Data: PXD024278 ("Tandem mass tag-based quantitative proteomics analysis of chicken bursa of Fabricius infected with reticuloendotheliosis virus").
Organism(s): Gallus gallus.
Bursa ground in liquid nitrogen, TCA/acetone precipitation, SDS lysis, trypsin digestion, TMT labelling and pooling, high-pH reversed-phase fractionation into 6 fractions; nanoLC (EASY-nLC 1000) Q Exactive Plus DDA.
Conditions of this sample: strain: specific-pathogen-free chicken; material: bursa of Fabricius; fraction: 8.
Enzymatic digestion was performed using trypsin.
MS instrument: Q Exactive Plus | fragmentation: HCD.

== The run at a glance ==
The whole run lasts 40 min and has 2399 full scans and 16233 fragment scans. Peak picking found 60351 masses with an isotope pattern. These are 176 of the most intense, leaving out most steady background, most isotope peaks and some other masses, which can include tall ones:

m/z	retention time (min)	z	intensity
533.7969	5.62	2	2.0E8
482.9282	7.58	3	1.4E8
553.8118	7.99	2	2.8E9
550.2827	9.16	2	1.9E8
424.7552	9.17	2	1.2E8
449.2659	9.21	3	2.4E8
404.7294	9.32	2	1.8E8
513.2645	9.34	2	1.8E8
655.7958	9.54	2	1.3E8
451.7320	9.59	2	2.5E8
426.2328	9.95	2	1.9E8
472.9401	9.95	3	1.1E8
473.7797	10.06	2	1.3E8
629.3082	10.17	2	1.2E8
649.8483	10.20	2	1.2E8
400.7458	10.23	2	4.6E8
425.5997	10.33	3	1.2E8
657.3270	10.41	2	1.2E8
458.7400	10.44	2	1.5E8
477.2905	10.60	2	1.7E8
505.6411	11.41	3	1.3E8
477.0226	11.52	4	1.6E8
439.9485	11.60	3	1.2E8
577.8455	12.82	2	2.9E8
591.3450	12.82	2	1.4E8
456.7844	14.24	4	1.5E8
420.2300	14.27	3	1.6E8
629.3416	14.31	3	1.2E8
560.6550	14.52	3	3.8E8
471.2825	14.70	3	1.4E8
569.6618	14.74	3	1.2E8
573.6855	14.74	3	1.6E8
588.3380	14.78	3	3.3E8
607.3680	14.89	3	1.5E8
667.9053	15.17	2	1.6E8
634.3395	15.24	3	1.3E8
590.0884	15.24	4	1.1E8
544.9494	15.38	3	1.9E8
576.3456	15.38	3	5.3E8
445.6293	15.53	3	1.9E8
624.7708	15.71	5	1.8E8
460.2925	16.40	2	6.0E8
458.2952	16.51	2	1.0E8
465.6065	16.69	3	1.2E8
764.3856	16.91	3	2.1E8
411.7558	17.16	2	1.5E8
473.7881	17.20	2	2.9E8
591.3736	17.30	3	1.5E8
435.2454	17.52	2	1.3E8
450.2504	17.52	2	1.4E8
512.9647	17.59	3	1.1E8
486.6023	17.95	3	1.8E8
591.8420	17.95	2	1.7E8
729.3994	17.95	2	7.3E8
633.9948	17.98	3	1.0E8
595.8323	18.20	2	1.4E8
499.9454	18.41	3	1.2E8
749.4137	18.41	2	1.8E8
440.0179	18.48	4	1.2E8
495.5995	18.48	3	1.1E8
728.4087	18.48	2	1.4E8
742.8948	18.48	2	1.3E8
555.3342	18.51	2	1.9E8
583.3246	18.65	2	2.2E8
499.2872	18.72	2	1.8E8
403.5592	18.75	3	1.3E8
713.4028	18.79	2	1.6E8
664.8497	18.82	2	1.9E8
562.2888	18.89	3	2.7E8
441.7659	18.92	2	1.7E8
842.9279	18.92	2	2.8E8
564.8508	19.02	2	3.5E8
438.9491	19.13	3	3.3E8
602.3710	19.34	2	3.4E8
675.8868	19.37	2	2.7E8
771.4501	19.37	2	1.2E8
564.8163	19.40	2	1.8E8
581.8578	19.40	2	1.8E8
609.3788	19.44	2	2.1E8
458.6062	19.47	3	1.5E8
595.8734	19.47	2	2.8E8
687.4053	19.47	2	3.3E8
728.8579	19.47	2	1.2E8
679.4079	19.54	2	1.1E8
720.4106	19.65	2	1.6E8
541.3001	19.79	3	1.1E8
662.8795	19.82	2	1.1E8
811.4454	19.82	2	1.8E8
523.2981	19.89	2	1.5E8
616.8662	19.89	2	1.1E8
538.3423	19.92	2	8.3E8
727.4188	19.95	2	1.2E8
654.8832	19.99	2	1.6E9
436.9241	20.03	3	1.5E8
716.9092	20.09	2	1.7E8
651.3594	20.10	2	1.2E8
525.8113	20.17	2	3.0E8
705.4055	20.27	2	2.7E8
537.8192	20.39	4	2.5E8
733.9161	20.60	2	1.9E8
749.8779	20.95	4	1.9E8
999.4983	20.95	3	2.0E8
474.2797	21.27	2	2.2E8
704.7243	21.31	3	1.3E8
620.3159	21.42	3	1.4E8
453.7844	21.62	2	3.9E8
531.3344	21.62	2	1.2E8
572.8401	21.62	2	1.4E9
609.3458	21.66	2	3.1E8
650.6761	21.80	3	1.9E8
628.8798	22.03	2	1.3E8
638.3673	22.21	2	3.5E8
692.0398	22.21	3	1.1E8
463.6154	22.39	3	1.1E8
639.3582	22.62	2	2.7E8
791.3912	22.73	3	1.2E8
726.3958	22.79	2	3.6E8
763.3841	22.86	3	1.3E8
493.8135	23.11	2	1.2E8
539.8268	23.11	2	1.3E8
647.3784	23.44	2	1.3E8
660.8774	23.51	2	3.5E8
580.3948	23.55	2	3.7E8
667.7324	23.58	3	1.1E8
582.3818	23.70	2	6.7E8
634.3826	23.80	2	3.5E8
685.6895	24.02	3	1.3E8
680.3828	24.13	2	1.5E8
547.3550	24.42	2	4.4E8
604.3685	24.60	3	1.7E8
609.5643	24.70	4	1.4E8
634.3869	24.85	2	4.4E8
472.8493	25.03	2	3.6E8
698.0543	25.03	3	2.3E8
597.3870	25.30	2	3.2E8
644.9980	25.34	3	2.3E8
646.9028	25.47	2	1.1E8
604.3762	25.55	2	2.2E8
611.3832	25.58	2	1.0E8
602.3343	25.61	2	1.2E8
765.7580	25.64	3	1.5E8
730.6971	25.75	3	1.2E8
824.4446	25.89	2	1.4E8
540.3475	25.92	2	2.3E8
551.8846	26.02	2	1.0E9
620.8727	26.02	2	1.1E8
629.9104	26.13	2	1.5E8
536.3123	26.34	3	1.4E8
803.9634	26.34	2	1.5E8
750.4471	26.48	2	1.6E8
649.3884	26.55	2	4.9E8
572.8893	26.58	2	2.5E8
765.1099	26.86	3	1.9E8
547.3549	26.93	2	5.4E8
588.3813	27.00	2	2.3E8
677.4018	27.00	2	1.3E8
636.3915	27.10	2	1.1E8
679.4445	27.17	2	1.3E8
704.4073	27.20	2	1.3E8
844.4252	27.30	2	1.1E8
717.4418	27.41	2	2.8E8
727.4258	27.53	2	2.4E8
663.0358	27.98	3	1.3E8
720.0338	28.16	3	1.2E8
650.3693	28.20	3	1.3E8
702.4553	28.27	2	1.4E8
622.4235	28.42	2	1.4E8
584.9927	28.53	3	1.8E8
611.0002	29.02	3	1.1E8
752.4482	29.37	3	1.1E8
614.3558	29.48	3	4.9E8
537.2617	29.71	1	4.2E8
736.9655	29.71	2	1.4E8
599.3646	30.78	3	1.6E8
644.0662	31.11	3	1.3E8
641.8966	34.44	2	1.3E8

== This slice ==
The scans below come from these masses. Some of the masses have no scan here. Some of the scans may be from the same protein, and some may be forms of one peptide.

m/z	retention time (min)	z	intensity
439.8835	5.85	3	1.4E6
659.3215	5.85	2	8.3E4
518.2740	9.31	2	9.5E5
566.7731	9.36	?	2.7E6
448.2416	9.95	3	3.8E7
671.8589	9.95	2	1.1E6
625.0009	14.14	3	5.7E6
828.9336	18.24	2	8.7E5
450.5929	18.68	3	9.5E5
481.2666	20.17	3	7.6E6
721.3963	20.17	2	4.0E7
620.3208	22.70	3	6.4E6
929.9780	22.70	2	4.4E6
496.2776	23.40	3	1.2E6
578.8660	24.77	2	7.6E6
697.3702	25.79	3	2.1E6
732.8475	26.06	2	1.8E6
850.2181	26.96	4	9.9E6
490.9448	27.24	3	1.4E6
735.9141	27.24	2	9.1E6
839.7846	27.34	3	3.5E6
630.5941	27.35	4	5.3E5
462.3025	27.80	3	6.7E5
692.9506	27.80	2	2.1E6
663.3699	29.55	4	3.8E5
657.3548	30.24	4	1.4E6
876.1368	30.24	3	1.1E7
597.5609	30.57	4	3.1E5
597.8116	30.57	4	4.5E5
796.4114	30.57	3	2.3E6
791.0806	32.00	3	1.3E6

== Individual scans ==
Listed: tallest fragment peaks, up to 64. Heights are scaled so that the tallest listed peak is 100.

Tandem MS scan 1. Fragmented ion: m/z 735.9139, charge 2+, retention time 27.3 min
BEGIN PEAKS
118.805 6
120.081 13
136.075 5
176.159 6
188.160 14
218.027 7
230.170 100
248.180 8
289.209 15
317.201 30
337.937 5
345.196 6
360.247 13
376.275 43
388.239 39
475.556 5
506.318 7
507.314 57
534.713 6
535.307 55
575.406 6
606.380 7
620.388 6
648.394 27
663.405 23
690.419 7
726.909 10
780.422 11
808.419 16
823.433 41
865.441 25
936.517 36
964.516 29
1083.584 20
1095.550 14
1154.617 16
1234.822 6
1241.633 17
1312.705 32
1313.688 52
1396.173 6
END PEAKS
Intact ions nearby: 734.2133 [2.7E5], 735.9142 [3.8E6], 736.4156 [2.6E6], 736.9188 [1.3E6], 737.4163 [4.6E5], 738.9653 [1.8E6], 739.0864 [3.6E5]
Match: [TMT6plex]-SAFLC[Carbamidomethyl]GVMK[TMT6plex]
Estimated confidence: 99%
Next best: none close
From: Synaptotagmin binding cytoplasmic RNA interacting protein (SYNCRIP, A0A3Q2UAF8)
Labelled peaks:
ion	m/z
y1	376.28
y2	507.31
y3	606.38
y4	663.41
y5	823.43
y6	936.52
y7	1083.58
y8	1154.62
b1	317.20
b2	388.24
b3	535.31
b4	648.39
b5	808.42
b6	865.44
b7	964.52
b8	1095.55
a1	289.21
a2	360.25
a5	780.42
p-H2O++	726.91
imm F	120.08
tag ion	230.17

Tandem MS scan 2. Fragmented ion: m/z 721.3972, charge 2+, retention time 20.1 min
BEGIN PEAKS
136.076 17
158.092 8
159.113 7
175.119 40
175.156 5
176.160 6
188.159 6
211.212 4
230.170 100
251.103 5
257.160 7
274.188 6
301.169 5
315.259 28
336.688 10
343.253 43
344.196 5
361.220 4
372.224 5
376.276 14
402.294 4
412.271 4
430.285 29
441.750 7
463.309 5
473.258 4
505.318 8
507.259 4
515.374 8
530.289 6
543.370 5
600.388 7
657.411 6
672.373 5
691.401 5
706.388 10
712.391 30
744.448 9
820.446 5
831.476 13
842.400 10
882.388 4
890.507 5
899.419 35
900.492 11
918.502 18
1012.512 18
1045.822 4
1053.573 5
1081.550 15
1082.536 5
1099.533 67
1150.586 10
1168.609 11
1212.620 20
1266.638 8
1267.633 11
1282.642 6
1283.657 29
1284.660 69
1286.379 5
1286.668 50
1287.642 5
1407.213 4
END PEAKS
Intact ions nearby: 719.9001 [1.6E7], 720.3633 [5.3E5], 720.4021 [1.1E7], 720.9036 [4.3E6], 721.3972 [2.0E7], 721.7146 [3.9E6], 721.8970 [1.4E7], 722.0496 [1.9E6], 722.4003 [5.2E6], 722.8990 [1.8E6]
Match: [TMT6plex]-ISLGGSSSYSVR
Estimated confidence: 99%
Next best: none close
From: Keratin, type II cytoskeletal cochleal (O93532) (or a close relative)
Labelled peaks:
ion	m/z
y1	175.12
y2	274.19
y3	361.22
y8	842.40
y9	899.42
y10	1012.51
y11	1099.53
b1	343.25
b2	430.29
b3	543.37
b4	600.39
b5	657.41
b6	744.45
b7	831.48
b8	918.50
b10	1168.61
y1-NH3	158.09
y2-NH3	257.16
y3-NH3	344.20
y4-NH3	507.26
y9-NH3	882.39
b2-H2O	412.27
b8-H2O	900.49
b10-H2O	1150.59
a1	315.26
a2	402.29
a3	515.37
p-H2O++	712.39
int SY	251.10
imm Y	136.08
tag ion	230.17

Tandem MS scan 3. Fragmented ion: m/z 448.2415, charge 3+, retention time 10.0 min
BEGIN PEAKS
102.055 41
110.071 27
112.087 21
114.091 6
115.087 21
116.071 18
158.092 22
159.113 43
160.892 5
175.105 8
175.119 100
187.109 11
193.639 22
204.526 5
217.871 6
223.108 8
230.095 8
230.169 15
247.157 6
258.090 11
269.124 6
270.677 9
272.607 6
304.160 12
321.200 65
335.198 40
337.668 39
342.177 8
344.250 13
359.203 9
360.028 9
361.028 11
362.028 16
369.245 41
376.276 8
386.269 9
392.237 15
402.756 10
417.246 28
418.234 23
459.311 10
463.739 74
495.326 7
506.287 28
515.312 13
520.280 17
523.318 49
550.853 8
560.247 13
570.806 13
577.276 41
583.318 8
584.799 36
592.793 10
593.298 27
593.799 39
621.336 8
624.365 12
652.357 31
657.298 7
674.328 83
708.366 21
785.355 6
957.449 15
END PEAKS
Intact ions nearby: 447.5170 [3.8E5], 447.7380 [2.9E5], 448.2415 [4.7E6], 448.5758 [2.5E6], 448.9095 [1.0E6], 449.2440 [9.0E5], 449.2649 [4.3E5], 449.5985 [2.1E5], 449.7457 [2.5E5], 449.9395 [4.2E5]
Match: [TMT6plex]-RPGEPC[Carbamidomethyl]LER
Estimated confidence: 99%
Next best: none close
From: FH2 domain-containing protein (LOC419333, A0A8V0YTC8)
Labelled peaks:
ion	m/z
y1	175.12
y2	304.16
y3	417.25
y4	577.28
y5	674.33
y5++	337.67
y8	957.45
b1	386.27
b1++	193.64
b3++	270.68
b4++	335.20
b6++	463.74
b7++	520.28
b8++	584.80
y1-NH3	158.09
y4-NH3	560.25
y5-NH3	657.30
y6-H2O	785.36
b3-NH3	523.32
b4-NH3	652.36
int PC[Carbamidomethyl]-CO	230.10
int PC[Carbamidomethyl]	258.09
imm E	102.06
imm R-NH3	112.09
tag ion	230.17

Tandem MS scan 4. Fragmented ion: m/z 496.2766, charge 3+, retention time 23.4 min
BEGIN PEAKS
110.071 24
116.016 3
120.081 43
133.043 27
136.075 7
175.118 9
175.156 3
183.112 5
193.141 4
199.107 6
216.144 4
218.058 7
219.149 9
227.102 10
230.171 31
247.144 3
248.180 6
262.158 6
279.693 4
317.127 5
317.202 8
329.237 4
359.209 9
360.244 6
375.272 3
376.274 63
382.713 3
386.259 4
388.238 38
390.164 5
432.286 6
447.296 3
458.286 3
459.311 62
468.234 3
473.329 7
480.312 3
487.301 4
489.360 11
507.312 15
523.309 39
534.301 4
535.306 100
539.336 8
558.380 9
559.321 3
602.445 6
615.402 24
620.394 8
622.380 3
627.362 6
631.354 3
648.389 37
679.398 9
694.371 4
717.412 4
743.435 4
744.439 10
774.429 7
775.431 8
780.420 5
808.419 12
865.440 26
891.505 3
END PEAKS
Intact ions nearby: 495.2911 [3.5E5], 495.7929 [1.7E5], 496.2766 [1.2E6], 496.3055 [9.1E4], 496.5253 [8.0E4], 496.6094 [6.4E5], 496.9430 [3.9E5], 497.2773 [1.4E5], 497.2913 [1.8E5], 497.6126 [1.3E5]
Compared with scan 1, this peptide measures about 15.99 Da heavier. Shared peaks include that scan's b1, b2, b3, b4, b5, b6 and y1. Shifted by that mass: that scan's y2 to 523.31, y3 to 622.38, y4 to 679.40.
Match: [TMT6plex]-SAFLC[Carbamidomethyl]GVM[Oxidation]K[TMT6plex]
Estimated confidence: 99%
Next best: none close
From: Synaptotagmin binding cytoplasmic RNA interacting protein (SYNCRIP, A0A3Q2UAF8)
Labelled peaks:
ion	m/z
y1	376.27
y2	523.31
y2++	262.16
y3	622.38
y4	679.40
b1	317.20
b2	388.24
b3	535.31
b4	648.39
b5	808.42
b6	865.44
y2-CH4SO	459.31
y3-CH4SO	558.38
y4-CH4SO	615.40
y5-CH4SO	775.43
a2	360.24
a3	507.31
a4	620.39
a5	780.42
int C[Carbamidomethyl]G	218.06
int C[Carbamidomethyl]GV	317.13
imm F	120.08
imm C(cam)	133.04
tag ion	230.17

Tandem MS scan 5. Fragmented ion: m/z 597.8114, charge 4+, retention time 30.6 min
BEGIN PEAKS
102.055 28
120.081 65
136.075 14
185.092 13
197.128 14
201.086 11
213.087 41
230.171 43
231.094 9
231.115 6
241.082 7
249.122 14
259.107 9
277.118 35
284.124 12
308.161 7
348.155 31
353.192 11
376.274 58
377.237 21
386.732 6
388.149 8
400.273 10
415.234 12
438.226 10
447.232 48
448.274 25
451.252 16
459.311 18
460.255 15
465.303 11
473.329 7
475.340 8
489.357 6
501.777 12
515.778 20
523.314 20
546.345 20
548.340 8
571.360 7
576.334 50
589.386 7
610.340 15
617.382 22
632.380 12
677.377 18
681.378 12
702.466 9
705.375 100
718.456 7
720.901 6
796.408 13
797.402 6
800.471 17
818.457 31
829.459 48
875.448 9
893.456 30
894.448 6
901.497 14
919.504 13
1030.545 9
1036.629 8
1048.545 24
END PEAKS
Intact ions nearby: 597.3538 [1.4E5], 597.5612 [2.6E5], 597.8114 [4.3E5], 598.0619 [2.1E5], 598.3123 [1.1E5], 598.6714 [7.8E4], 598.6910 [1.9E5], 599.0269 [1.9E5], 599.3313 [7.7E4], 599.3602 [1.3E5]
Match: [TMT6plex]-FAQELTEFEAVPDASM[Oxidation]K[TMT6plex] at M+1
Estimated confidence: 99%
Next best: none close
From: FH2 domain-containing protein (LOC419333, A0A8V0YTC8)
Labelled peaks:
ion	m/z
y1	376.27
y2	523.31
y3	610.34
y4	681.38
y5	796.41
y6	893.46
y6++	447.23
b1	377.24
b2	448.27
b3	576.33
b4	705.38
b5	818.46
b6	919.50
b7	1048.55
y2-CH4SO	459.31
y3-CH4SO	546.35
y4-CH4SO	617.38
y6-CH4SO	829.46
y6-H2O	875.45
y6-CH4SO++	415.23
y6-H2O++	438.23
b6-H2O	901.50
b7-H2O	1030.55
a3	548.34
a4	677.38
int PD-CO	185.09
int VP	197.13
int EA	201.09
int PD	213.09
int TE	231.09
int EF-CO	249.12
int EF-H2O	259.11
int EF	277.12
int PDA	284.12
int FEA	348.16
imm E	102.06
imm F	120.08
tag ion	230.17

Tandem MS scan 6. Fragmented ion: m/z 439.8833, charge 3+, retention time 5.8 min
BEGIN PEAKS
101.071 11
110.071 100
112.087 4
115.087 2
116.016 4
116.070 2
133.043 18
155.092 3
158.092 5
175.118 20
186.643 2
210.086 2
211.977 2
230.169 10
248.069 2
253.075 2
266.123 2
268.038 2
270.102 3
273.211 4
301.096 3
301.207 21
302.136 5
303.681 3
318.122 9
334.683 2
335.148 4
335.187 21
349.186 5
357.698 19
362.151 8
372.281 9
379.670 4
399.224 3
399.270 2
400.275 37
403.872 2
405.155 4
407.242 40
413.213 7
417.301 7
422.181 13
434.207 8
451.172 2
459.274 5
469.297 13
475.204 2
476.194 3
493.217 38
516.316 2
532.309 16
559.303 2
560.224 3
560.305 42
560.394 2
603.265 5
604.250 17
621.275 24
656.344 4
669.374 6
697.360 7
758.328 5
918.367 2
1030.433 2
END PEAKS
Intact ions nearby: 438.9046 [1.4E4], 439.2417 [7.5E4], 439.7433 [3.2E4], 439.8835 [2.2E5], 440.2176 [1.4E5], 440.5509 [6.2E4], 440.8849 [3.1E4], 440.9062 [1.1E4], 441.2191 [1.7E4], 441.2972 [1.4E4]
Match: [TMT6plex]-AVC[Carbamidomethyl]HQASC[Carbamidomethyl]R
Estimated confidence: 99%
Next best: none close
From: VWFD domain-containing protein (LOC429249, A0A8V0X6K1)
Labelled peaks:
ion	m/z
y1	175.12
y2	335.15
y3	422.18
y4	493.22
y5	621.28
y6	758.33
y6++	379.67
y7	918.37
b1	301.21
b2	400.28
b3	560.31
b4	697.36
b4++	349.19
b5++	413.21
y1-NH3	158.09
y2-NH3	318.12
y3-NH3	405.16
y4-H2O	475.20
y4-NH3	476.19
y5-H2O	603.27
y5-NH3	604.25
y5-H2O++	302.14
y7-NH3++	451.17
a1	273.21
a2	372.28
a3	532.31
p-NH3+++	434.21
int SC[Carbamidomethyl]	248.07
int HQ	266.12
imm Q	101.07
imm H	110.07
imm R-NH3	112.09
imm C(cam)	133.04
tag ion	230.17

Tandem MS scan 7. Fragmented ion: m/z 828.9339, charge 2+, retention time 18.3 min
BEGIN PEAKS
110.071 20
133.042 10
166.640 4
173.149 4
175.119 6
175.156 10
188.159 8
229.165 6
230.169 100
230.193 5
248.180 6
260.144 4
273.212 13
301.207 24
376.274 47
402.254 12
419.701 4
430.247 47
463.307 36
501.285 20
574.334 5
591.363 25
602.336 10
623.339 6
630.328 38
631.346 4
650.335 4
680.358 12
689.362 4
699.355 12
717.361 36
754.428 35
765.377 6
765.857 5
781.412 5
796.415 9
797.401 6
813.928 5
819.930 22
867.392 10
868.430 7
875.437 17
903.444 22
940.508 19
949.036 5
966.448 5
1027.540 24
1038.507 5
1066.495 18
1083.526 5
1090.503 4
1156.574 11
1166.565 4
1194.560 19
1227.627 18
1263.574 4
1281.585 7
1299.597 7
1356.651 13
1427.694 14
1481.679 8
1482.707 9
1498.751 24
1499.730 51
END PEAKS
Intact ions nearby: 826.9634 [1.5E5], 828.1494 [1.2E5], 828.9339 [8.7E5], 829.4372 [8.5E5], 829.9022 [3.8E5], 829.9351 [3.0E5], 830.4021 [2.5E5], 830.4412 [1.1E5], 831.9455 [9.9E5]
Match: [TMT6plex]-AEAESWYQSK[TMT6plex]
Estimated confidence: 99%
Next best: none close
From: Keratin, type II cytoskeletal cochleal (O93532) (or a close relative)
Labelled peaks:
ion	m/z
y1	376.27
y2	463.31
y3	591.36
y4	754.43
y5	940.51
y6	1027.54
y7	1156.57
y8	1227.63
y9	1356.65
b1	301.21
b2	430.25
b3	501.29
b4	630.33
b5	717.36
b6	903.44
b7	1066.50
b8	1194.56
b9	1281.59
y3-NH3	574.33
b5-H2O	699.36
b9-H2O	1263.57
a1	273.21
a2	402.25
a4	602.34
a5	689.36
a7	1038.51
a8	1166.57
p-H2O++	819.93
tag ion	230.17

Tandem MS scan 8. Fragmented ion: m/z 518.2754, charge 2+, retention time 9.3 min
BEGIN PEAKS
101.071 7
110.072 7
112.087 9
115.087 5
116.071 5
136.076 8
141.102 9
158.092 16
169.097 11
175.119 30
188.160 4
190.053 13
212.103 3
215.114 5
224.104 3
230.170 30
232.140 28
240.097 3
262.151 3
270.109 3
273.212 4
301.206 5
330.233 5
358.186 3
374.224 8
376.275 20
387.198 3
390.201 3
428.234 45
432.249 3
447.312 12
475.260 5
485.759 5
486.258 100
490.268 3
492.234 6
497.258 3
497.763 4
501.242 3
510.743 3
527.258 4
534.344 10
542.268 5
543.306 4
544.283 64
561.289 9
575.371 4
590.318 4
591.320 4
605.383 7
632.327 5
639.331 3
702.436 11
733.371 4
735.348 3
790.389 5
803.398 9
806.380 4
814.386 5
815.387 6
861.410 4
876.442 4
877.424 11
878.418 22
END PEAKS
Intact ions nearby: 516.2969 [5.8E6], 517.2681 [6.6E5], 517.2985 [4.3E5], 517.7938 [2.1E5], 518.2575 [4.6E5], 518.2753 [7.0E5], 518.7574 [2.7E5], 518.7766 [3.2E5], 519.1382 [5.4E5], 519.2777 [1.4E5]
Match: [TMT6plex]-AMEATGAR
Estimated confidence: 90%
Next best: none close
From: HECT-type E3 ubiquitin transferase (HERC1, A0A8V1A1N8)
Labelled peaks:
ion	m/z
y1	175.12
y5	475.26
y7	735.35
b1	301.21
b2	432.25
b3	561.29
b4	632.33
b5	733.37
b6	790.39
y1-NH3	158.09
y4-NH3	387.20
a1	273.21
imm R-NH3	112.09
tag ion	230.17

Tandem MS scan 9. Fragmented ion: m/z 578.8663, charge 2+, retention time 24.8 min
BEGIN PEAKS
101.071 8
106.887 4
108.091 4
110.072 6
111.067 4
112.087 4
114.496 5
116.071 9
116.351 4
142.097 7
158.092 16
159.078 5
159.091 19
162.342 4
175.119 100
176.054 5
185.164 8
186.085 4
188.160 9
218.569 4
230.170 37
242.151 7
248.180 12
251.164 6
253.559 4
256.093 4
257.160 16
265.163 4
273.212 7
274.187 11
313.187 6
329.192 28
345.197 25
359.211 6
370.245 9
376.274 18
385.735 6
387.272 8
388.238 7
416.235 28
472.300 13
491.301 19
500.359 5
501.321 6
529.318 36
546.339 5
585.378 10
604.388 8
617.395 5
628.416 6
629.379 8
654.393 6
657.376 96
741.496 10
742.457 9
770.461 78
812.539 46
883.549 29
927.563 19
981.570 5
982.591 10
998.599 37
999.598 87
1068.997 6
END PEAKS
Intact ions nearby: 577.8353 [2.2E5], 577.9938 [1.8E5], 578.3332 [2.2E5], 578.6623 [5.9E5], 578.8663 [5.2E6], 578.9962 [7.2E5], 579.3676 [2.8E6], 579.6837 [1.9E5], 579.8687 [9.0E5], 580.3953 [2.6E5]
Match: [TMT6plex]-DAIQIIVR
Estimated confidence: 99%
Next best: none close
From: Phosphoglucomutase-1 (Q2UZR2)
Labelled peaks:
ion	m/z
y1	175.12
y2	274.19
y3	387.27
y4	500.36
y5	628.42
y6	741.50
y7	812.54
b1	345.20
b2	416.24
b3	529.32
b4	657.38
b5	770.46
b6	883.55
y1-NH3	158.09
y2-NH3	257.16
y3-NH3	370.25
a2	388.24
a3	501.32
a4	629.38
int IQ	242.15
int AIQ	313.19
imm Q	101.07
imm R-NH3	112.09
tag ion	230.17

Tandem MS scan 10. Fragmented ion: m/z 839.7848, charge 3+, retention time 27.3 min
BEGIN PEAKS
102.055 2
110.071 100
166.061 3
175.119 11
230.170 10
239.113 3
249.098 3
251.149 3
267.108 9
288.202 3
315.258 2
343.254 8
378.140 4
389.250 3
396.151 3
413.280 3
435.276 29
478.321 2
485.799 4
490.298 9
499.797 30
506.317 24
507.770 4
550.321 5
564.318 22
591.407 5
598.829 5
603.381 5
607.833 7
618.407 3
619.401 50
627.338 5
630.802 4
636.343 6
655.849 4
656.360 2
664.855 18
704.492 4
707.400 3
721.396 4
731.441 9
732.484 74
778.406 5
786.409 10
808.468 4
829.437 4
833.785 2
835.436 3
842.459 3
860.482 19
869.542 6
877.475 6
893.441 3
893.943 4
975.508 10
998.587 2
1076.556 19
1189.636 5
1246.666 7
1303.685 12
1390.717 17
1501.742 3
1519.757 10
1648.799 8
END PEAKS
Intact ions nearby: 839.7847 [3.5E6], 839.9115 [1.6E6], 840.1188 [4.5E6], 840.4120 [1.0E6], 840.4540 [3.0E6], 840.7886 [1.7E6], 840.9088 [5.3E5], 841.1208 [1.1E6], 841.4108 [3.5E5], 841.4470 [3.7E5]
Match: [TMT6plex]-LYIIHEESGGLTDEQITTLR
Estimated confidence: 99%
Next best: none close
From: FH2 domain-containing protein (LOC419333, A0A8V0YTC8)
Labelled peaks:
ion	m/z
y1	175.12
y2	288.20
y3	389.25
y4	490.30
y5	603.38
y6	731.44
y7	860.48
y8	975.51
y9	1076.56
y10	1189.64
y11	1246.67
y12	1303.69
y13	1390.72
y14	1519.76
y15	1648.80
y16++	893.44
b1	343.25
b2	506.32
b3	619.40
b4	732.48
b5	869.54
b5++	435.28
b6	998.59
b6++	499.80
b7++	564.32
b8++	607.83
b9++	636.34
b10++	664.86
b11++	721.40
b13++	829.44
y14-H2O	1501.74
b8-H2O++	598.83
b9-H2O++	627.34
b10-H2O++	655.85
a1	315.26
a2	478.32
a3	591.41
a4	704.49
p-H2O+++	833.79
int HE-CO	239.11
int HE-H2O	249.10
int IH	251.15
int HE	267.11
int HEE-H2O	378.14
int HEE	396.15
imm E	102.06
imm H	110.07
tag ion	230.17
y16++ isotope	893.94

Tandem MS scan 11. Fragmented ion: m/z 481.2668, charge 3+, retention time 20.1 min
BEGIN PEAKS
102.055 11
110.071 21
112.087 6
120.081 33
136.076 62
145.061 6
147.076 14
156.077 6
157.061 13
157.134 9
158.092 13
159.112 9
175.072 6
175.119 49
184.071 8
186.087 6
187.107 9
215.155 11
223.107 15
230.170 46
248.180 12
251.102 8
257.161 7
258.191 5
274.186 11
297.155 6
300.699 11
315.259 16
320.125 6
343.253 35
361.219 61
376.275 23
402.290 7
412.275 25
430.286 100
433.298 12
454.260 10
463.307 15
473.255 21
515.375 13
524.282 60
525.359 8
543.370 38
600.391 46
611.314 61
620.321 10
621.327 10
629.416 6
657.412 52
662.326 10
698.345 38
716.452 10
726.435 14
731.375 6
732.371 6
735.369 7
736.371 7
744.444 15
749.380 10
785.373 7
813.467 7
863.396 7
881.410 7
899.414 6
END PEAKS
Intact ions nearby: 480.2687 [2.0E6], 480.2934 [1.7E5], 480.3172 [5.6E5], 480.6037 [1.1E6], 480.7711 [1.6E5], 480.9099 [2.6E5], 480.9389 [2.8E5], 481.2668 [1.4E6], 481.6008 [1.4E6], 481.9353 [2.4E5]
Same neutral mass as scan 2, in a different charge state and at about the same time. Shared peaks include that scan's b3, b4, b5, b6, y1, y2, y3 and y9.
Match: [TMT6plex]-ISLGGSSSYSVR
Estimated confidence: 99%
Next best: none close
From: Keratin, type II cytoskeletal cochleal (O93532) (or a close relative)
Labelled peaks:
ion	m/z
y1	175.12
y2	274.19
y3	361.22
y4	524.28
y5	611.31
y6	698.35
y7	785.37
y9	899.41
b1	343.25
b2	430.29
b3	543.37
b4	600.39
b5	657.41
b6	744.44
y1-NH3	158.09
y2-NH3	257.16
y5-H2O++	297.16
y9-H2O	881.41
b2-H2O	412.28
b3-H2O	525.36
b6-H2O	726.44
b7-H2O	813.47
a1	315.26
a2	402.29
a3	515.38
a5	629.42
a6	716.45
int GS	145.06
int SS-CO	147.08
int SS-H2O	157.06
int SV-CO	159.11
int SS	175.07
int SV	187.11
int SY-CO	223.11
int SY	251.10
imm R-NH3	112.09
imm Y	136.08
tag ion	230.17

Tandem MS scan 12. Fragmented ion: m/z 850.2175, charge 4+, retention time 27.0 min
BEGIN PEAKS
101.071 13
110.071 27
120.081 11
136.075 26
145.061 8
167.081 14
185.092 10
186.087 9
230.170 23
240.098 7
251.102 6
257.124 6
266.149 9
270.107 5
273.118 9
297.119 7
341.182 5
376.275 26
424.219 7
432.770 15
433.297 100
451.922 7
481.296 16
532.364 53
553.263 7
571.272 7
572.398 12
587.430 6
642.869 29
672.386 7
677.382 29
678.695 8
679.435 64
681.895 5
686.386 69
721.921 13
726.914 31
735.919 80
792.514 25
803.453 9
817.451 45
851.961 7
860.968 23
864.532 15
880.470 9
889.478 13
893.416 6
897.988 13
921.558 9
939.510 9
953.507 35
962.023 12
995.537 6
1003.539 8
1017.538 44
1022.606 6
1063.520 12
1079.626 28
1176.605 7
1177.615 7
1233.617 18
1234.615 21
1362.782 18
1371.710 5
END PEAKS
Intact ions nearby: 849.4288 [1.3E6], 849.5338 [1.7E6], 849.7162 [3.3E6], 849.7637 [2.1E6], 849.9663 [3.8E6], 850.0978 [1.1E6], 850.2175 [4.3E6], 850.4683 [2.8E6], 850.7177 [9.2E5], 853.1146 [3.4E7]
Match: [TMT6plex]-K[TMT6plex]YGGPPPESVYSGQQPSVGTEIFVGK[TMT6plex] at M+2
Estimated confidence: 99%
Next best: none close
From: Synaptotagmin binding cytoplasmic RNA interacting protein (SYNCRIP, A0A3Q2UAF8)
Labelled peaks:
ion	m/z
y1	376.28
y2	433.30
y3	532.36
y4	679.44
y5	792.51
y6	921.56
y7	1022.61
y8	1079.63
y11	1362.78
y11++	681.90
b1	587.43
b4	864.53
b4++	432.77
b5++	481.30
b8++	642.87
b9++	686.39
b10++	735.92
b11++	817.45
b12++	860.97
b13++	889.48
b14++	953.51
b15++	1017.54
b9-H2O++	677.38
b10-H2O++	726.91
b12-H2O++	851.96
b13-H2O++	880.47
int SG	145.06
int PS-H2O	167.08
int PS	185.09
int GQ	186.09
int YS	251.10
int QQ	257.12
int SGQ	273.12
int PSVG	341.18
int PSVGTE	571.27
imm Q	101.07
imm F	120.08
imm Y	136.08
tag ion	230.17

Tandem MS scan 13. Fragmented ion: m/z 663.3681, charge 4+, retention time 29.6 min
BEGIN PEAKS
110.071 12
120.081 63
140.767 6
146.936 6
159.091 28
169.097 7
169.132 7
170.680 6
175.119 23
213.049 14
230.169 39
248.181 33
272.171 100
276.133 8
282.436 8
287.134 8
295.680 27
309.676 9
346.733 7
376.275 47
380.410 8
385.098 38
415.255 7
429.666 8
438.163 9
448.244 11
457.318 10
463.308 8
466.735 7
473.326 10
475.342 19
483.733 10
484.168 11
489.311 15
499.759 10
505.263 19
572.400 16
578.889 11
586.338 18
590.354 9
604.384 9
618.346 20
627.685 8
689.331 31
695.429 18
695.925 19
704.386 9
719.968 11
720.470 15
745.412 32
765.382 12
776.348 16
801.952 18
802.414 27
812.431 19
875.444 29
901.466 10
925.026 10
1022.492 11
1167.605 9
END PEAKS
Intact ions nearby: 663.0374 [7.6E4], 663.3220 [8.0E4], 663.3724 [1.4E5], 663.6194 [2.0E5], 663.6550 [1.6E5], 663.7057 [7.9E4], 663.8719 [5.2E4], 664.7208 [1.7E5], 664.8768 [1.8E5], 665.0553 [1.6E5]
Match: unassigned

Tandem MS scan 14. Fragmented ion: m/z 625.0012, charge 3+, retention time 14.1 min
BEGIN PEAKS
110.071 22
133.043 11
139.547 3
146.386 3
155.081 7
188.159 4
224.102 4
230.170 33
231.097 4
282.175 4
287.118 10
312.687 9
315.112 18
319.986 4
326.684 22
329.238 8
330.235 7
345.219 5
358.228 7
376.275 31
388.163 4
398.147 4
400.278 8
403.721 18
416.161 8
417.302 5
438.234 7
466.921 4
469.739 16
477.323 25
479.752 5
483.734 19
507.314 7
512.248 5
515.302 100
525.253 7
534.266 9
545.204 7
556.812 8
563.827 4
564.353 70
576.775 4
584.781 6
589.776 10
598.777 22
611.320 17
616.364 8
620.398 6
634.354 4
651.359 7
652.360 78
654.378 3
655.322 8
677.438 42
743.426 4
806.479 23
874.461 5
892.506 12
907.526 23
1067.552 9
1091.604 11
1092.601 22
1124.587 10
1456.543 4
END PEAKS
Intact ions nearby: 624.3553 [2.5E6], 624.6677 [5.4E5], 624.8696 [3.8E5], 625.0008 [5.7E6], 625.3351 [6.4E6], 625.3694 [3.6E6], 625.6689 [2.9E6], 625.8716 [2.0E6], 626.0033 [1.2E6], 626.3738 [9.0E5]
Match: [TMT6plex]-VADHPGC[Carbamidomethyl]TELSTK[TMT6plex]
Estimated confidence: 99%
Next best: none close
From: VWFD domain-containing protein (LOC429249, A0A8V0X6K1)
Labelled peaks:
ion	m/z
y1	376.28
y2	477.32
y3	564.35
y4	677.44
y5	806.48
y6	907.53
y7	1067.55
y8	1124.59
y9++	611.32
b1	329.24
b2	400.28
b3	515.30
b4	652.36
b4++	326.68
b6++	403.72
b7++	483.73
b8++	534.27
b9++	598.78
b10++	655.32
b4-H2O	634.35
b8-H2O++	525.25
b9-H2O++	589.78
int PG	155.08
int TE	231.10
int PGC[Carbamidomethyl]	315.11
int PGC[Carbamidomethyl]T	416.16
int PGC[Carbamidomethyl]TE	545.20
imm H	110.07
imm C(cam)	133.04
tag ion	230.17

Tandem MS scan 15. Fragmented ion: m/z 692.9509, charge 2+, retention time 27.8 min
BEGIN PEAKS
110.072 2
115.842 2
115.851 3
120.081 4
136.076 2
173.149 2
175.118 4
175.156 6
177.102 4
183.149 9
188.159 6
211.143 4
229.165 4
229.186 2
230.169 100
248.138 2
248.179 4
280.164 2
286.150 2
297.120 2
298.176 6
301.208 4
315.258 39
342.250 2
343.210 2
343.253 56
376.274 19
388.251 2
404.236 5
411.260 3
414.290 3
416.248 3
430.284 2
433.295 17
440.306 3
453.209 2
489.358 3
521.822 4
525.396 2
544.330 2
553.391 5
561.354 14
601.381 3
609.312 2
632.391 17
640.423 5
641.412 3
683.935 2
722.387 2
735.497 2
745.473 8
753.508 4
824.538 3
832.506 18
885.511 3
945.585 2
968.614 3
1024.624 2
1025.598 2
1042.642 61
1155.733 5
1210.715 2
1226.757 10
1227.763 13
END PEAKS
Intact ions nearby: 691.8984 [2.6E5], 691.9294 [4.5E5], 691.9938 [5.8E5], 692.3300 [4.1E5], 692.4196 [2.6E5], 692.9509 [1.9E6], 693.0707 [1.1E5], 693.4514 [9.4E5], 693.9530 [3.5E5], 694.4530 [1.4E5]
Match: [TMT6plex]-LPISLAQGK[TMT6plex]
Estimated confidence: 99%
Next best: none close
From: VWFD domain-containing protein (LOC429249, A0A8V0X6K1)
Labelled peaks:
ion	m/z
y1	376.27
y2	433.30
y3	561.35
y4	632.39
y5	745.47
y6	832.51
y7	945.59
y8	1042.64
y8++	521.82
b1	343.25
b2	440.31
b3	553.39
b4	640.42
b5	753.51
b6	824.54
y3-NH3	544.33
y8-H2O	1024.62
b5-H2O	735.50
a1	315.26
a3	525.40
p-H2O++	683.94
int PI-CO	183.15
int PI	211.14
int PIS-H2O	280.16
int PIS	298.18
int PISL	411.26
tag ion	230.17

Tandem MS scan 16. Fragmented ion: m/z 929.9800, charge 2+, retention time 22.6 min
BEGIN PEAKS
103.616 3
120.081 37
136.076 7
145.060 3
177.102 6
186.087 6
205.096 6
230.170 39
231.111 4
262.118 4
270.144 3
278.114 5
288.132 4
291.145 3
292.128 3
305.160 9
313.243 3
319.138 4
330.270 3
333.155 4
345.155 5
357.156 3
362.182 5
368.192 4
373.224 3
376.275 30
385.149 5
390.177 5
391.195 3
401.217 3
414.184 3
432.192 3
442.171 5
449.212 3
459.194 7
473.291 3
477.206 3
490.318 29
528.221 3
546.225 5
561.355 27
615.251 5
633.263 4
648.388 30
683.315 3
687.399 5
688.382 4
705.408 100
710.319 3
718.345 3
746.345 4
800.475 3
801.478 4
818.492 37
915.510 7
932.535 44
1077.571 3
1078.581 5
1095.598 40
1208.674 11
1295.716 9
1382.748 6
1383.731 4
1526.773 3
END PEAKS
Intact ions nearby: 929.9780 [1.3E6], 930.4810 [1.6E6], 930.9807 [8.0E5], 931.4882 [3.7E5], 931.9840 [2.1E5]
Match: AGGFGSSSLYNLGSANK[TMT6plex]
Estimated confidence: 99%
Next best: none close
From: Keratin, type II cytoskeletal cochleal (O93532) (or a close relative)
Labelled peaks:
ion	m/z
y1	376.28
y2	490.32
y3	561.36
y4	648.39
y5	705.41
y6	818.49
y7	932.54
y8	1095.60
y9	1208.67
y10	1295.72
y11	1382.75
b3	186.09
b4	333.16
b5	390.18
b6	477.21
y2-NH3	473.29
y5-H2O	687.40
y5-NH3	688.38
y6-H2O	800.48
y7-NH3	915.51
y8-NH3	1078.58
b6-H2O	459.19
b7-H2O	546.23
b8-H2O	633.26
b9-H2O	746.35
a4	305.16
a5	362.18
a6	449.21
int GS	145.06
int GF-CO	177.10
int GF	205.10
int GGF	262.12
int YN	278.11
int FGS	292.13
int GGFG	319.14
int LYN	391.20
imm F	120.08
imm Y	136.08
tag ion	230.17

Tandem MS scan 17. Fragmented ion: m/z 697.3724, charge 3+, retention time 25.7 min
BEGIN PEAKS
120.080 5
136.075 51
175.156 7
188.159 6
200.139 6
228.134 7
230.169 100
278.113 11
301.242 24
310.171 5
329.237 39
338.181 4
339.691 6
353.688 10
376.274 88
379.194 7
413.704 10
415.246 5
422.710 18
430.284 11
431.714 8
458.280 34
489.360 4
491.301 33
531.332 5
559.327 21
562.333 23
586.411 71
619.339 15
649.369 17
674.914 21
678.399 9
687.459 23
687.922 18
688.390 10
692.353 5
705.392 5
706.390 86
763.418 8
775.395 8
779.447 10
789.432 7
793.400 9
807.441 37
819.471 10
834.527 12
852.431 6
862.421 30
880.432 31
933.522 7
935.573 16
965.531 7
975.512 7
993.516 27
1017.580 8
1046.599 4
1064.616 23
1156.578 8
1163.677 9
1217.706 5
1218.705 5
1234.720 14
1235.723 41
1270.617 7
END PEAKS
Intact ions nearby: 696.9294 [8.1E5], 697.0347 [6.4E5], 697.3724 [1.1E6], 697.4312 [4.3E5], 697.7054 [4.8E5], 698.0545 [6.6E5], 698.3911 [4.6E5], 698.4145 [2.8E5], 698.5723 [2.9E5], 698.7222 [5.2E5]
Match: [TMT6plex]-AGGFGSSSLYNLGSAN[Deamidated]K[TMT6plex] at M+1
Estimated confidence: 90%
Next best: none close
From: Keratin, type II cytoskeletal cochleal (O93532) (or a close relative)
Labelled peaks:
ion	m/z
y1	376.27
y2	491.30
y3	562.33
y4	649.37
y5	706.39
y6	819.47
y7	933.52
b3	415.25
b5	619.34
b7	793.40
b8	880.43
b9	993.52
b10	1156.58
b11	1270.62
b7-H2O	775.40
b8-H2O	862.42
b9-H2O	975.51
int NL-CO	200.14
int NL	228.13
int YN	278.11
imm F	120.08
imm Y	136.08
tag ion	230.17

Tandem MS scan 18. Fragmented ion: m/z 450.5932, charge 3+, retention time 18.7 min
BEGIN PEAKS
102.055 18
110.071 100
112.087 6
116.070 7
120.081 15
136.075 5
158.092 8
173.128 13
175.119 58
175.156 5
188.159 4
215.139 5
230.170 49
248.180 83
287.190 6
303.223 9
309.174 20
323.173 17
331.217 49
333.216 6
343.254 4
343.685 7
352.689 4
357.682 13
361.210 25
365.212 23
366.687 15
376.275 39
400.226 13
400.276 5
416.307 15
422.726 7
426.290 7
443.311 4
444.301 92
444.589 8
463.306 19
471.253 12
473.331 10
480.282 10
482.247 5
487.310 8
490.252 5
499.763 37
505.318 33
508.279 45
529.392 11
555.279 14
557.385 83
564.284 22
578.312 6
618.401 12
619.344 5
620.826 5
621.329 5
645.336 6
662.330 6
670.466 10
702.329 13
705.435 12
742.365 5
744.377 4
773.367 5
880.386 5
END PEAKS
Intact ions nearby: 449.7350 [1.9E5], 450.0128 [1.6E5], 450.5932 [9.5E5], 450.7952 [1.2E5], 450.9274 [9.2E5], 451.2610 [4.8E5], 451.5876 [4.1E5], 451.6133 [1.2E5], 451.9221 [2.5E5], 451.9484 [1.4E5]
Match: [TMT6plex]-MFHSLEK[TMT6plex]
Estimated confidence: 99%
Next best: none close
From: Protein Hook homolog 3 (HOOK3, A0A8V0Y7B7)
Labelled peaks:
ion	m/z
y1	376.28
y2	505.32
y3	618.40
y4	705.44
b1	361.21
b2	508.28
b3	645.34
b3++	323.17
b4++	366.69
y2-H2O	487.31
b4-H2O++	357.68
a1	333.22
a2	480.28
p-H2O+++	444.59
imm E	102.06
imm H	110.07
imm F	120.08
tag ion	230.17

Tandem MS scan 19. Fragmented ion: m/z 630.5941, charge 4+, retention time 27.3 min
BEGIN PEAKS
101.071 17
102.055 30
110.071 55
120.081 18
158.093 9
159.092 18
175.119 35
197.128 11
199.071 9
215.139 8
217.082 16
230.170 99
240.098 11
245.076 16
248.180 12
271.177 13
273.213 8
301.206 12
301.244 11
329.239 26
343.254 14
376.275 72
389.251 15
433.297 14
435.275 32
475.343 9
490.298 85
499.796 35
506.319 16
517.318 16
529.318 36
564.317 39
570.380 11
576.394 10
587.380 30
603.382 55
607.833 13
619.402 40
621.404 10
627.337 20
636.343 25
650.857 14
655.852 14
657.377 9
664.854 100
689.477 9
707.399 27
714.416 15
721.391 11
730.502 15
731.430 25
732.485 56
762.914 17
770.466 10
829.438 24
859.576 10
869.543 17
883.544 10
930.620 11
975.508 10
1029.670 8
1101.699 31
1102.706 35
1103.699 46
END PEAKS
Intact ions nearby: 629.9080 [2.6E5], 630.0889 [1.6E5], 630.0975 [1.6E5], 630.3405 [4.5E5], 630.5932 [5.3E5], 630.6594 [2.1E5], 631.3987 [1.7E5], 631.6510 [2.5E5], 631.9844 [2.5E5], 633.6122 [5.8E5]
Match: [TMT6plex]-LYIIHEESGGLTDEQITTLR at M+2
Estimated confidence: 99%
Next best: none close
From: FH2 domain-containing protein (LOC419333, A0A8V0YTC8)
Labelled peaks:
ion	m/z
y1	175.12
y3	389.25
y4	490.30
y5	603.38
y8	975.51
b1	343.25
b2	506.32
b3	619.40
b4	732.49
b5	869.54
b5++	435.28
b6++	499.80
b7++	564.32
b8++	607.83
b9++	636.34
b10++	664.85
b11++	721.39
b13++	829.44
y1-NH3	158.09
y2-NH3	271.18
y6-NH3	714.42
b9-H2O++	627.34
b10-H2O++	655.85
b12-H2O++	762.91
int LT-H2O	197.13
int ES-H2O	199.07
int LT	215.14
int ES	217.08
int DE	245.08
imm Q	101.07
imm E	102.06
imm H	110.07
tag ion	230.17

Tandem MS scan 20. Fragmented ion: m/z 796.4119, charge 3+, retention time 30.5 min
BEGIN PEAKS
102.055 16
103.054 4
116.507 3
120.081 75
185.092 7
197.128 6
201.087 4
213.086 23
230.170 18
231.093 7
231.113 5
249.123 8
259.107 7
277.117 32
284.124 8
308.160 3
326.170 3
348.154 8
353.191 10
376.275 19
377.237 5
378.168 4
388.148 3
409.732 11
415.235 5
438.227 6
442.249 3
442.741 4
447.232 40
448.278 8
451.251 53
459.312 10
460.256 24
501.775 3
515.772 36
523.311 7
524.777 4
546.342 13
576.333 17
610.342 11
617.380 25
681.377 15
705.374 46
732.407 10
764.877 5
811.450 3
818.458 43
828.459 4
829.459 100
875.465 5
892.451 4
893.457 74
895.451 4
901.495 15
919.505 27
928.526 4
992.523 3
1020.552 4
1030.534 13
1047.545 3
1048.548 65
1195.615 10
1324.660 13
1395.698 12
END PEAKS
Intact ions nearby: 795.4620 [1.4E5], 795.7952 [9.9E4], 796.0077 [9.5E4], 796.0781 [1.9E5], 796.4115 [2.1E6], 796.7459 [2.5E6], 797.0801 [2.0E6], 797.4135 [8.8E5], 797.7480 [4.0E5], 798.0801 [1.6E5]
Match: [TMT6plex]-FAQELTEFEAVPDASM[Oxidation]K[TMT6plex]
Estimated confidence: 99%
Next best: none close
From: FH2 domain-containing protein (LOC419333, A0A8V0YTC8)
Labelled peaks:
ion	m/z
y1	376.28
y2	523.31
y3	610.34
y4	681.38
y6	893.46
y6++	447.23
y7	992.52
b1	377.24
b2	448.28
b3	576.33
b4	705.37
b5	818.46
b6	919.51
b7	1048.55
b8	1195.62
b9	1324.66
b10	1395.70
y2-CH4SO	459.31
y3-CH4SO	546.34
y4-CH4SO	617.38
y5-CH4SO	732.41
y6-CH4SO	829.46
y6-CH4SO++	415.24
y6-H2O++	438.23
y7-CH4SO	928.53
b6-H2O	901.50
b7-H2O	1030.53
a7	1020.55
int PD-CO	185.09
int VP	197.13
int EA	201.09
int PD	213.09
int EF-CO	249.12
int EF-H2O	259.11
int EF	277.12
int PDA	284.12
int FEA	348.15
int TEF	378.17
imm E	102.06
imm F	120.08
tag ion	230.17

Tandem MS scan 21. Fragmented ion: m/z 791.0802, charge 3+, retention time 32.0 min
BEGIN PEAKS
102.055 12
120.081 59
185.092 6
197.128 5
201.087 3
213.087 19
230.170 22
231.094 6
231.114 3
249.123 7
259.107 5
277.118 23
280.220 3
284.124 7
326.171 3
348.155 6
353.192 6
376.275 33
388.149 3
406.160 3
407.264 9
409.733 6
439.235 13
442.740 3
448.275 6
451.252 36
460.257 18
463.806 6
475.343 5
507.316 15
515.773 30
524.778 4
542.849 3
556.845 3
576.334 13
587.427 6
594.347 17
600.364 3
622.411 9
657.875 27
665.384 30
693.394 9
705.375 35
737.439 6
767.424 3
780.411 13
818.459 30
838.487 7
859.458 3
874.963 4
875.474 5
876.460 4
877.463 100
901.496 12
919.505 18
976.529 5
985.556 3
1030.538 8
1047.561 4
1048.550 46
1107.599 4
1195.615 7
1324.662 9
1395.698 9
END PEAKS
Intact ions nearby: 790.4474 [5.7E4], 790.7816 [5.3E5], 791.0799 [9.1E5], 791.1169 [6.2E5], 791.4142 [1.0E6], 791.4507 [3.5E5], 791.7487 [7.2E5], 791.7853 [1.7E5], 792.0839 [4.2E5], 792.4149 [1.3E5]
Against scan 20, this peptide measures about 16.00 Da lighter. Shared peaks include that scan's b4, b5, b6, b7, b8, b9, b10 and y1. Moved by the same mass, divided by the ion's charge: scan 20's y2 to 507.32, y3 to 594.35, y4 to 665.38, y6 to 877.46, y6++ to 439.24.
Match: [TMT6plex]-FAQELTEFEAVPDASMK[TMT6plex]
Estimated confidence: 99%
Next best: none close
From: FH2 domain-containing protein (LOC419333, A0A8V0YTC8)
Labelled peaks:
ion	m/z
y1	376.28
y2	507.32
y3	594.35
y4	665.38
y5	780.41
y6	877.46
y6++	439.24
y7	976.53
y8	1047.56
b2	448.28
b3	576.33
b4	705.38
b5	818.46
b6	919.51
b7	1048.55
b8	1195.62
b9	1324.66
b10	1395.70
y6-H2O	859.46
y8-NH3++	515.77
b6-H2O	901.50
b7-H2O	1030.54
int PD-CO	185.09
int VP	197.13
int EA	201.09
int PD	213.09
int EF-CO	249.12
int EF-H2O	259.11
int EF	277.12
int PDA	284.12
int FEA	348.16
int EFE-H2O	388.15
int EFE	406.16
imm E	102.06
imm F	120.08
tag ion	230.17
Likely interfering peptide: [TMT6plex]-K[TMT6plex]PELWSDAFTDFVK[TMT6plex], charge 3, m/z 790.78; its peaks: y2 475.34, y3 622.41, y4 737.44, y5 838.49, y6 985.56

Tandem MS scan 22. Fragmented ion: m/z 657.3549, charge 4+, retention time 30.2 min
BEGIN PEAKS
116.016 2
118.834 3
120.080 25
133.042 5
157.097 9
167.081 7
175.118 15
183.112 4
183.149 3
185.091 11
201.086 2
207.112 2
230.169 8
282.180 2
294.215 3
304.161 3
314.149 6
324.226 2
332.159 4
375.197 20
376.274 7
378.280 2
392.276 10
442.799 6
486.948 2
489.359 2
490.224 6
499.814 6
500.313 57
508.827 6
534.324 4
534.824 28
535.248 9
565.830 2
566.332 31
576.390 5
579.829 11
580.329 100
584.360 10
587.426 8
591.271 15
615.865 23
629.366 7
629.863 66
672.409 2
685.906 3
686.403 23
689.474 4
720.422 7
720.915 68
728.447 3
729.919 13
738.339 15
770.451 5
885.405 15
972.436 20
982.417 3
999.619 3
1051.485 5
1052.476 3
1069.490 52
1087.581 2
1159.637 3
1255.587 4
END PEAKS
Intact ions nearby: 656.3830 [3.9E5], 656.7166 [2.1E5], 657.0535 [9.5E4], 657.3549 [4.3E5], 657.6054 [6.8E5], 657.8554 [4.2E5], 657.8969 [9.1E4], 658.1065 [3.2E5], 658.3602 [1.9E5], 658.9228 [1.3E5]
Match: [TMT6plex]-K[TMT6plex]PVTDC[Carbamidomethyl]VISVPSFFTDAER
Estimated confidence: 99%
Next best: none close
From: Heat shock protein 105 kDa (HSPH1, A0A8V0XZA9)
Labelled peaks:
ion	m/z
y1	175.12
y2	304.16
y3	375.20
y4	490.22
y5	591.27
y6	738.34
y7	885.41
y8	972.44
y9	1069.49
y9++	535.25
y11	1255.59
b1	587.43
b1++	294.22
b3++	392.28
b4++	442.80
b5	999.62
b5++	500.31
b6++	580.33
b7++	629.86
b8++	686.40
b9++	729.92
y9-H2O	1051.49
b9-H2O++	720.92
b10-H2O++	770.45
int PS-CO	157.10
int PS-H2O	167.08
int PS	185.09
int AE	201.09
int PSF-H2O	314.15
int PSF	332.16
imm F	120.08
imm C(cam)	133.04
tag ion	230.17

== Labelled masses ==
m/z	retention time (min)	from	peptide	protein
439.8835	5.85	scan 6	[TMT6plex]-AVC[Carbamidomethyl]HQASC[Carbamidomethyl]R	VWFD domain-containing protein (A0A8V0X6K1)
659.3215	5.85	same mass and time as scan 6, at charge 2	[TMT6plex]-AVC[Carbamidomethyl]HQASC[Carbamidomethyl]R	VWFD domain-containing protein (A0A8V0X6K1)
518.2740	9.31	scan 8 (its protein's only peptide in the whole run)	[TMT6plex]-AMEATGAR	HERC1 (rests on one peptide)
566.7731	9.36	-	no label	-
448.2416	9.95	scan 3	[TMT6plex]-RPGEPC[Carbamidomethyl]LER	FH2 domain-containing protein (A0A8V0YTC8)
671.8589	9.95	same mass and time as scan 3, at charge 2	[TMT6plex]-RPGEPC[Carbamidomethyl]LER	FH2 domain-containing protein (A0A8V0YTC8)
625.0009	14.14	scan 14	[TMT6plex]-VADHPGC[Carbamidomethyl]TELSTK[TMT6plex]	VWFD domain-containing protein (A0A8V0X6K1)
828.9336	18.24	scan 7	[TMT6plex]-AEAESWYQSK[TMT6plex]	Keratin, type II cytoskeletal cochleal (O93532) (or a close relative)
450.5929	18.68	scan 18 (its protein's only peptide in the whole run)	[TMT6plex]-MFHSLEK[TMT6plex]	HOOK3 (rests on one peptide)
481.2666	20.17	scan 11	[TMT6plex]-ISLGGSSSYSVR	Keratin, type II cytoskeletal cochleal (O93532) (or a close relative)
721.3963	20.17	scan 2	[TMT6plex]-ISLGGSSSYSVR	Keratin, type II cytoskeletal cochleal (O93532) (or a close relative)
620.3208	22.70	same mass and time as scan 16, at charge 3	AGGFGSSSLYNLGSANK[TMT6plex]	Keratin, type II cytoskeletal cochleal (O93532) (or a close relative)
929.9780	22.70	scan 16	AGGFGSSSLYNLGSANK[TMT6plex]	Keratin, type II cytoskeletal cochleal (O93532) (or a close relative)
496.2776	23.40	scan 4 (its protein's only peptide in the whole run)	[TMT6plex]-SAFLC[Carbamidomethyl]GVM[Oxidation]K[TMT6plex]	SYNCRIP (rests on one peptide)
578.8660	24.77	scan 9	[TMT6plex]-DAIQIIVR	Phosphoglucomutase-1 (Q2UZR2)
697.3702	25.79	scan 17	[TMT6plex]-AGGFGSSSLYNLGSAN[Deamidated]K[TMT6plex] at M+1	Keratin, type II cytoskeletal cochleal (O93532) (or a close relative)
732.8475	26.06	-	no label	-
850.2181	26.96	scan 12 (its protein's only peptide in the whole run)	[TMT6plex]-K[TMT6plex]YGGPPPESVYSGQQPSVGTEIFVGK[TMT6plex] at M+2	SYNCRIP (rests on one peptide)
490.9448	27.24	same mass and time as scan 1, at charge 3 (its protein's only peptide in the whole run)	[TMT6plex]-SAFLC[Carbamidomethyl]GVMK[TMT6plex]	SYNCRIP (rests on one peptide)
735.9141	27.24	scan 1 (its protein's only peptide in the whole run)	[TMT6plex]-SAFLC[Carbamidomethyl]GVMK[TMT6plex]	SYNCRIP (rests on one peptide)
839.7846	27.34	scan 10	[TMT6plex]-LYIIHEESGGLTDEQITTLR	FH2 domain-containing protein (A0A8V0YTC8)
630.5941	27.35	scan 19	[TMT6plex]-LYIIHEESGGLTDEQITTLR at M+2	FH2 domain-containing protein (A0A8V0YTC8)
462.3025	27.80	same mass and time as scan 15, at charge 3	[TMT6plex]-LPISLAQGK[TMT6plex]	VWFD domain-containing protein (A0A8V0X6K1)
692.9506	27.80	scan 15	[TMT6plex]-LPISLAQGK[TMT6plex]	VWFD domain-containing protein (A0A8V0X6K1)
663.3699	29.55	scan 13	no label	-
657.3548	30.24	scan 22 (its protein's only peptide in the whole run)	[TMT6plex]-K[TMT6plex]PVTDC[Carbamidomethyl]VISVPSFFTDAER	HSPH1 (rests on one peptide)
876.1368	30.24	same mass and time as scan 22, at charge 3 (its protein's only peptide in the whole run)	[TMT6plex]-K[TMT6plex]PVTDC[Carbamidomethyl]VISVPSFFTDAER	HSPH1 (rests on one peptide)
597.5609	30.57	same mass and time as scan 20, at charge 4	[TMT6plex]-FAQELTEFEAVPDASM[Oxidation]K[TMT6plex]	FH2 domain-containing protein (A0A8V0YTC8)
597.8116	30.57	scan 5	[TMT6plex]-FAQELTEFEAVPDASM[Oxidation]K[TMT6plex] at M+1	FH2 domain-containing protein (A0A8V0YTC8)
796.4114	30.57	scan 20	[TMT6plex]-FAQELTEFEAVPDASM[Oxidation]K[TMT6plex]	FH2 domain-containing protein (A0A8V0YTC8)
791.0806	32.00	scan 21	[TMT6plex]-FAQELTEFEAVPDASMK[TMT6plex]	FH2 domain-containing protein (A0A8V0YTC8)

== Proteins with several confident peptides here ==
- Scans 1, 4 and 12: 2 peptides of Synaptotagmin binding cytoplasmic RNA interacting protein (SYNCRIP, A0A3Q2UAF8). These scans cover residues 92-100 and 143-168 of its 623 residues.
- Scans 2, 7, 11, 16 and 17: 3 peptides of Keratin, type II cytoskeletal cochleal (O93532). These scans cover residues 37-53, 55-66 and 299-308 of its 492 residues.
- Scans 3, 5, 10, 19, 20 and 21: 3 peptides of FH2 domain-containing protein (LOC419333, A0A8V0YTC8). These scans cover residues 191-199, 498-517 and 659-675 of its 779 residues.
- Scans 6, 14 and 15: 3 peptides of VWFD domain-containing protein (LOC429249, A0A8V0X6K1). These scans cover residues 543-551, 817-825 and 1016-1028 of its 2964 residues.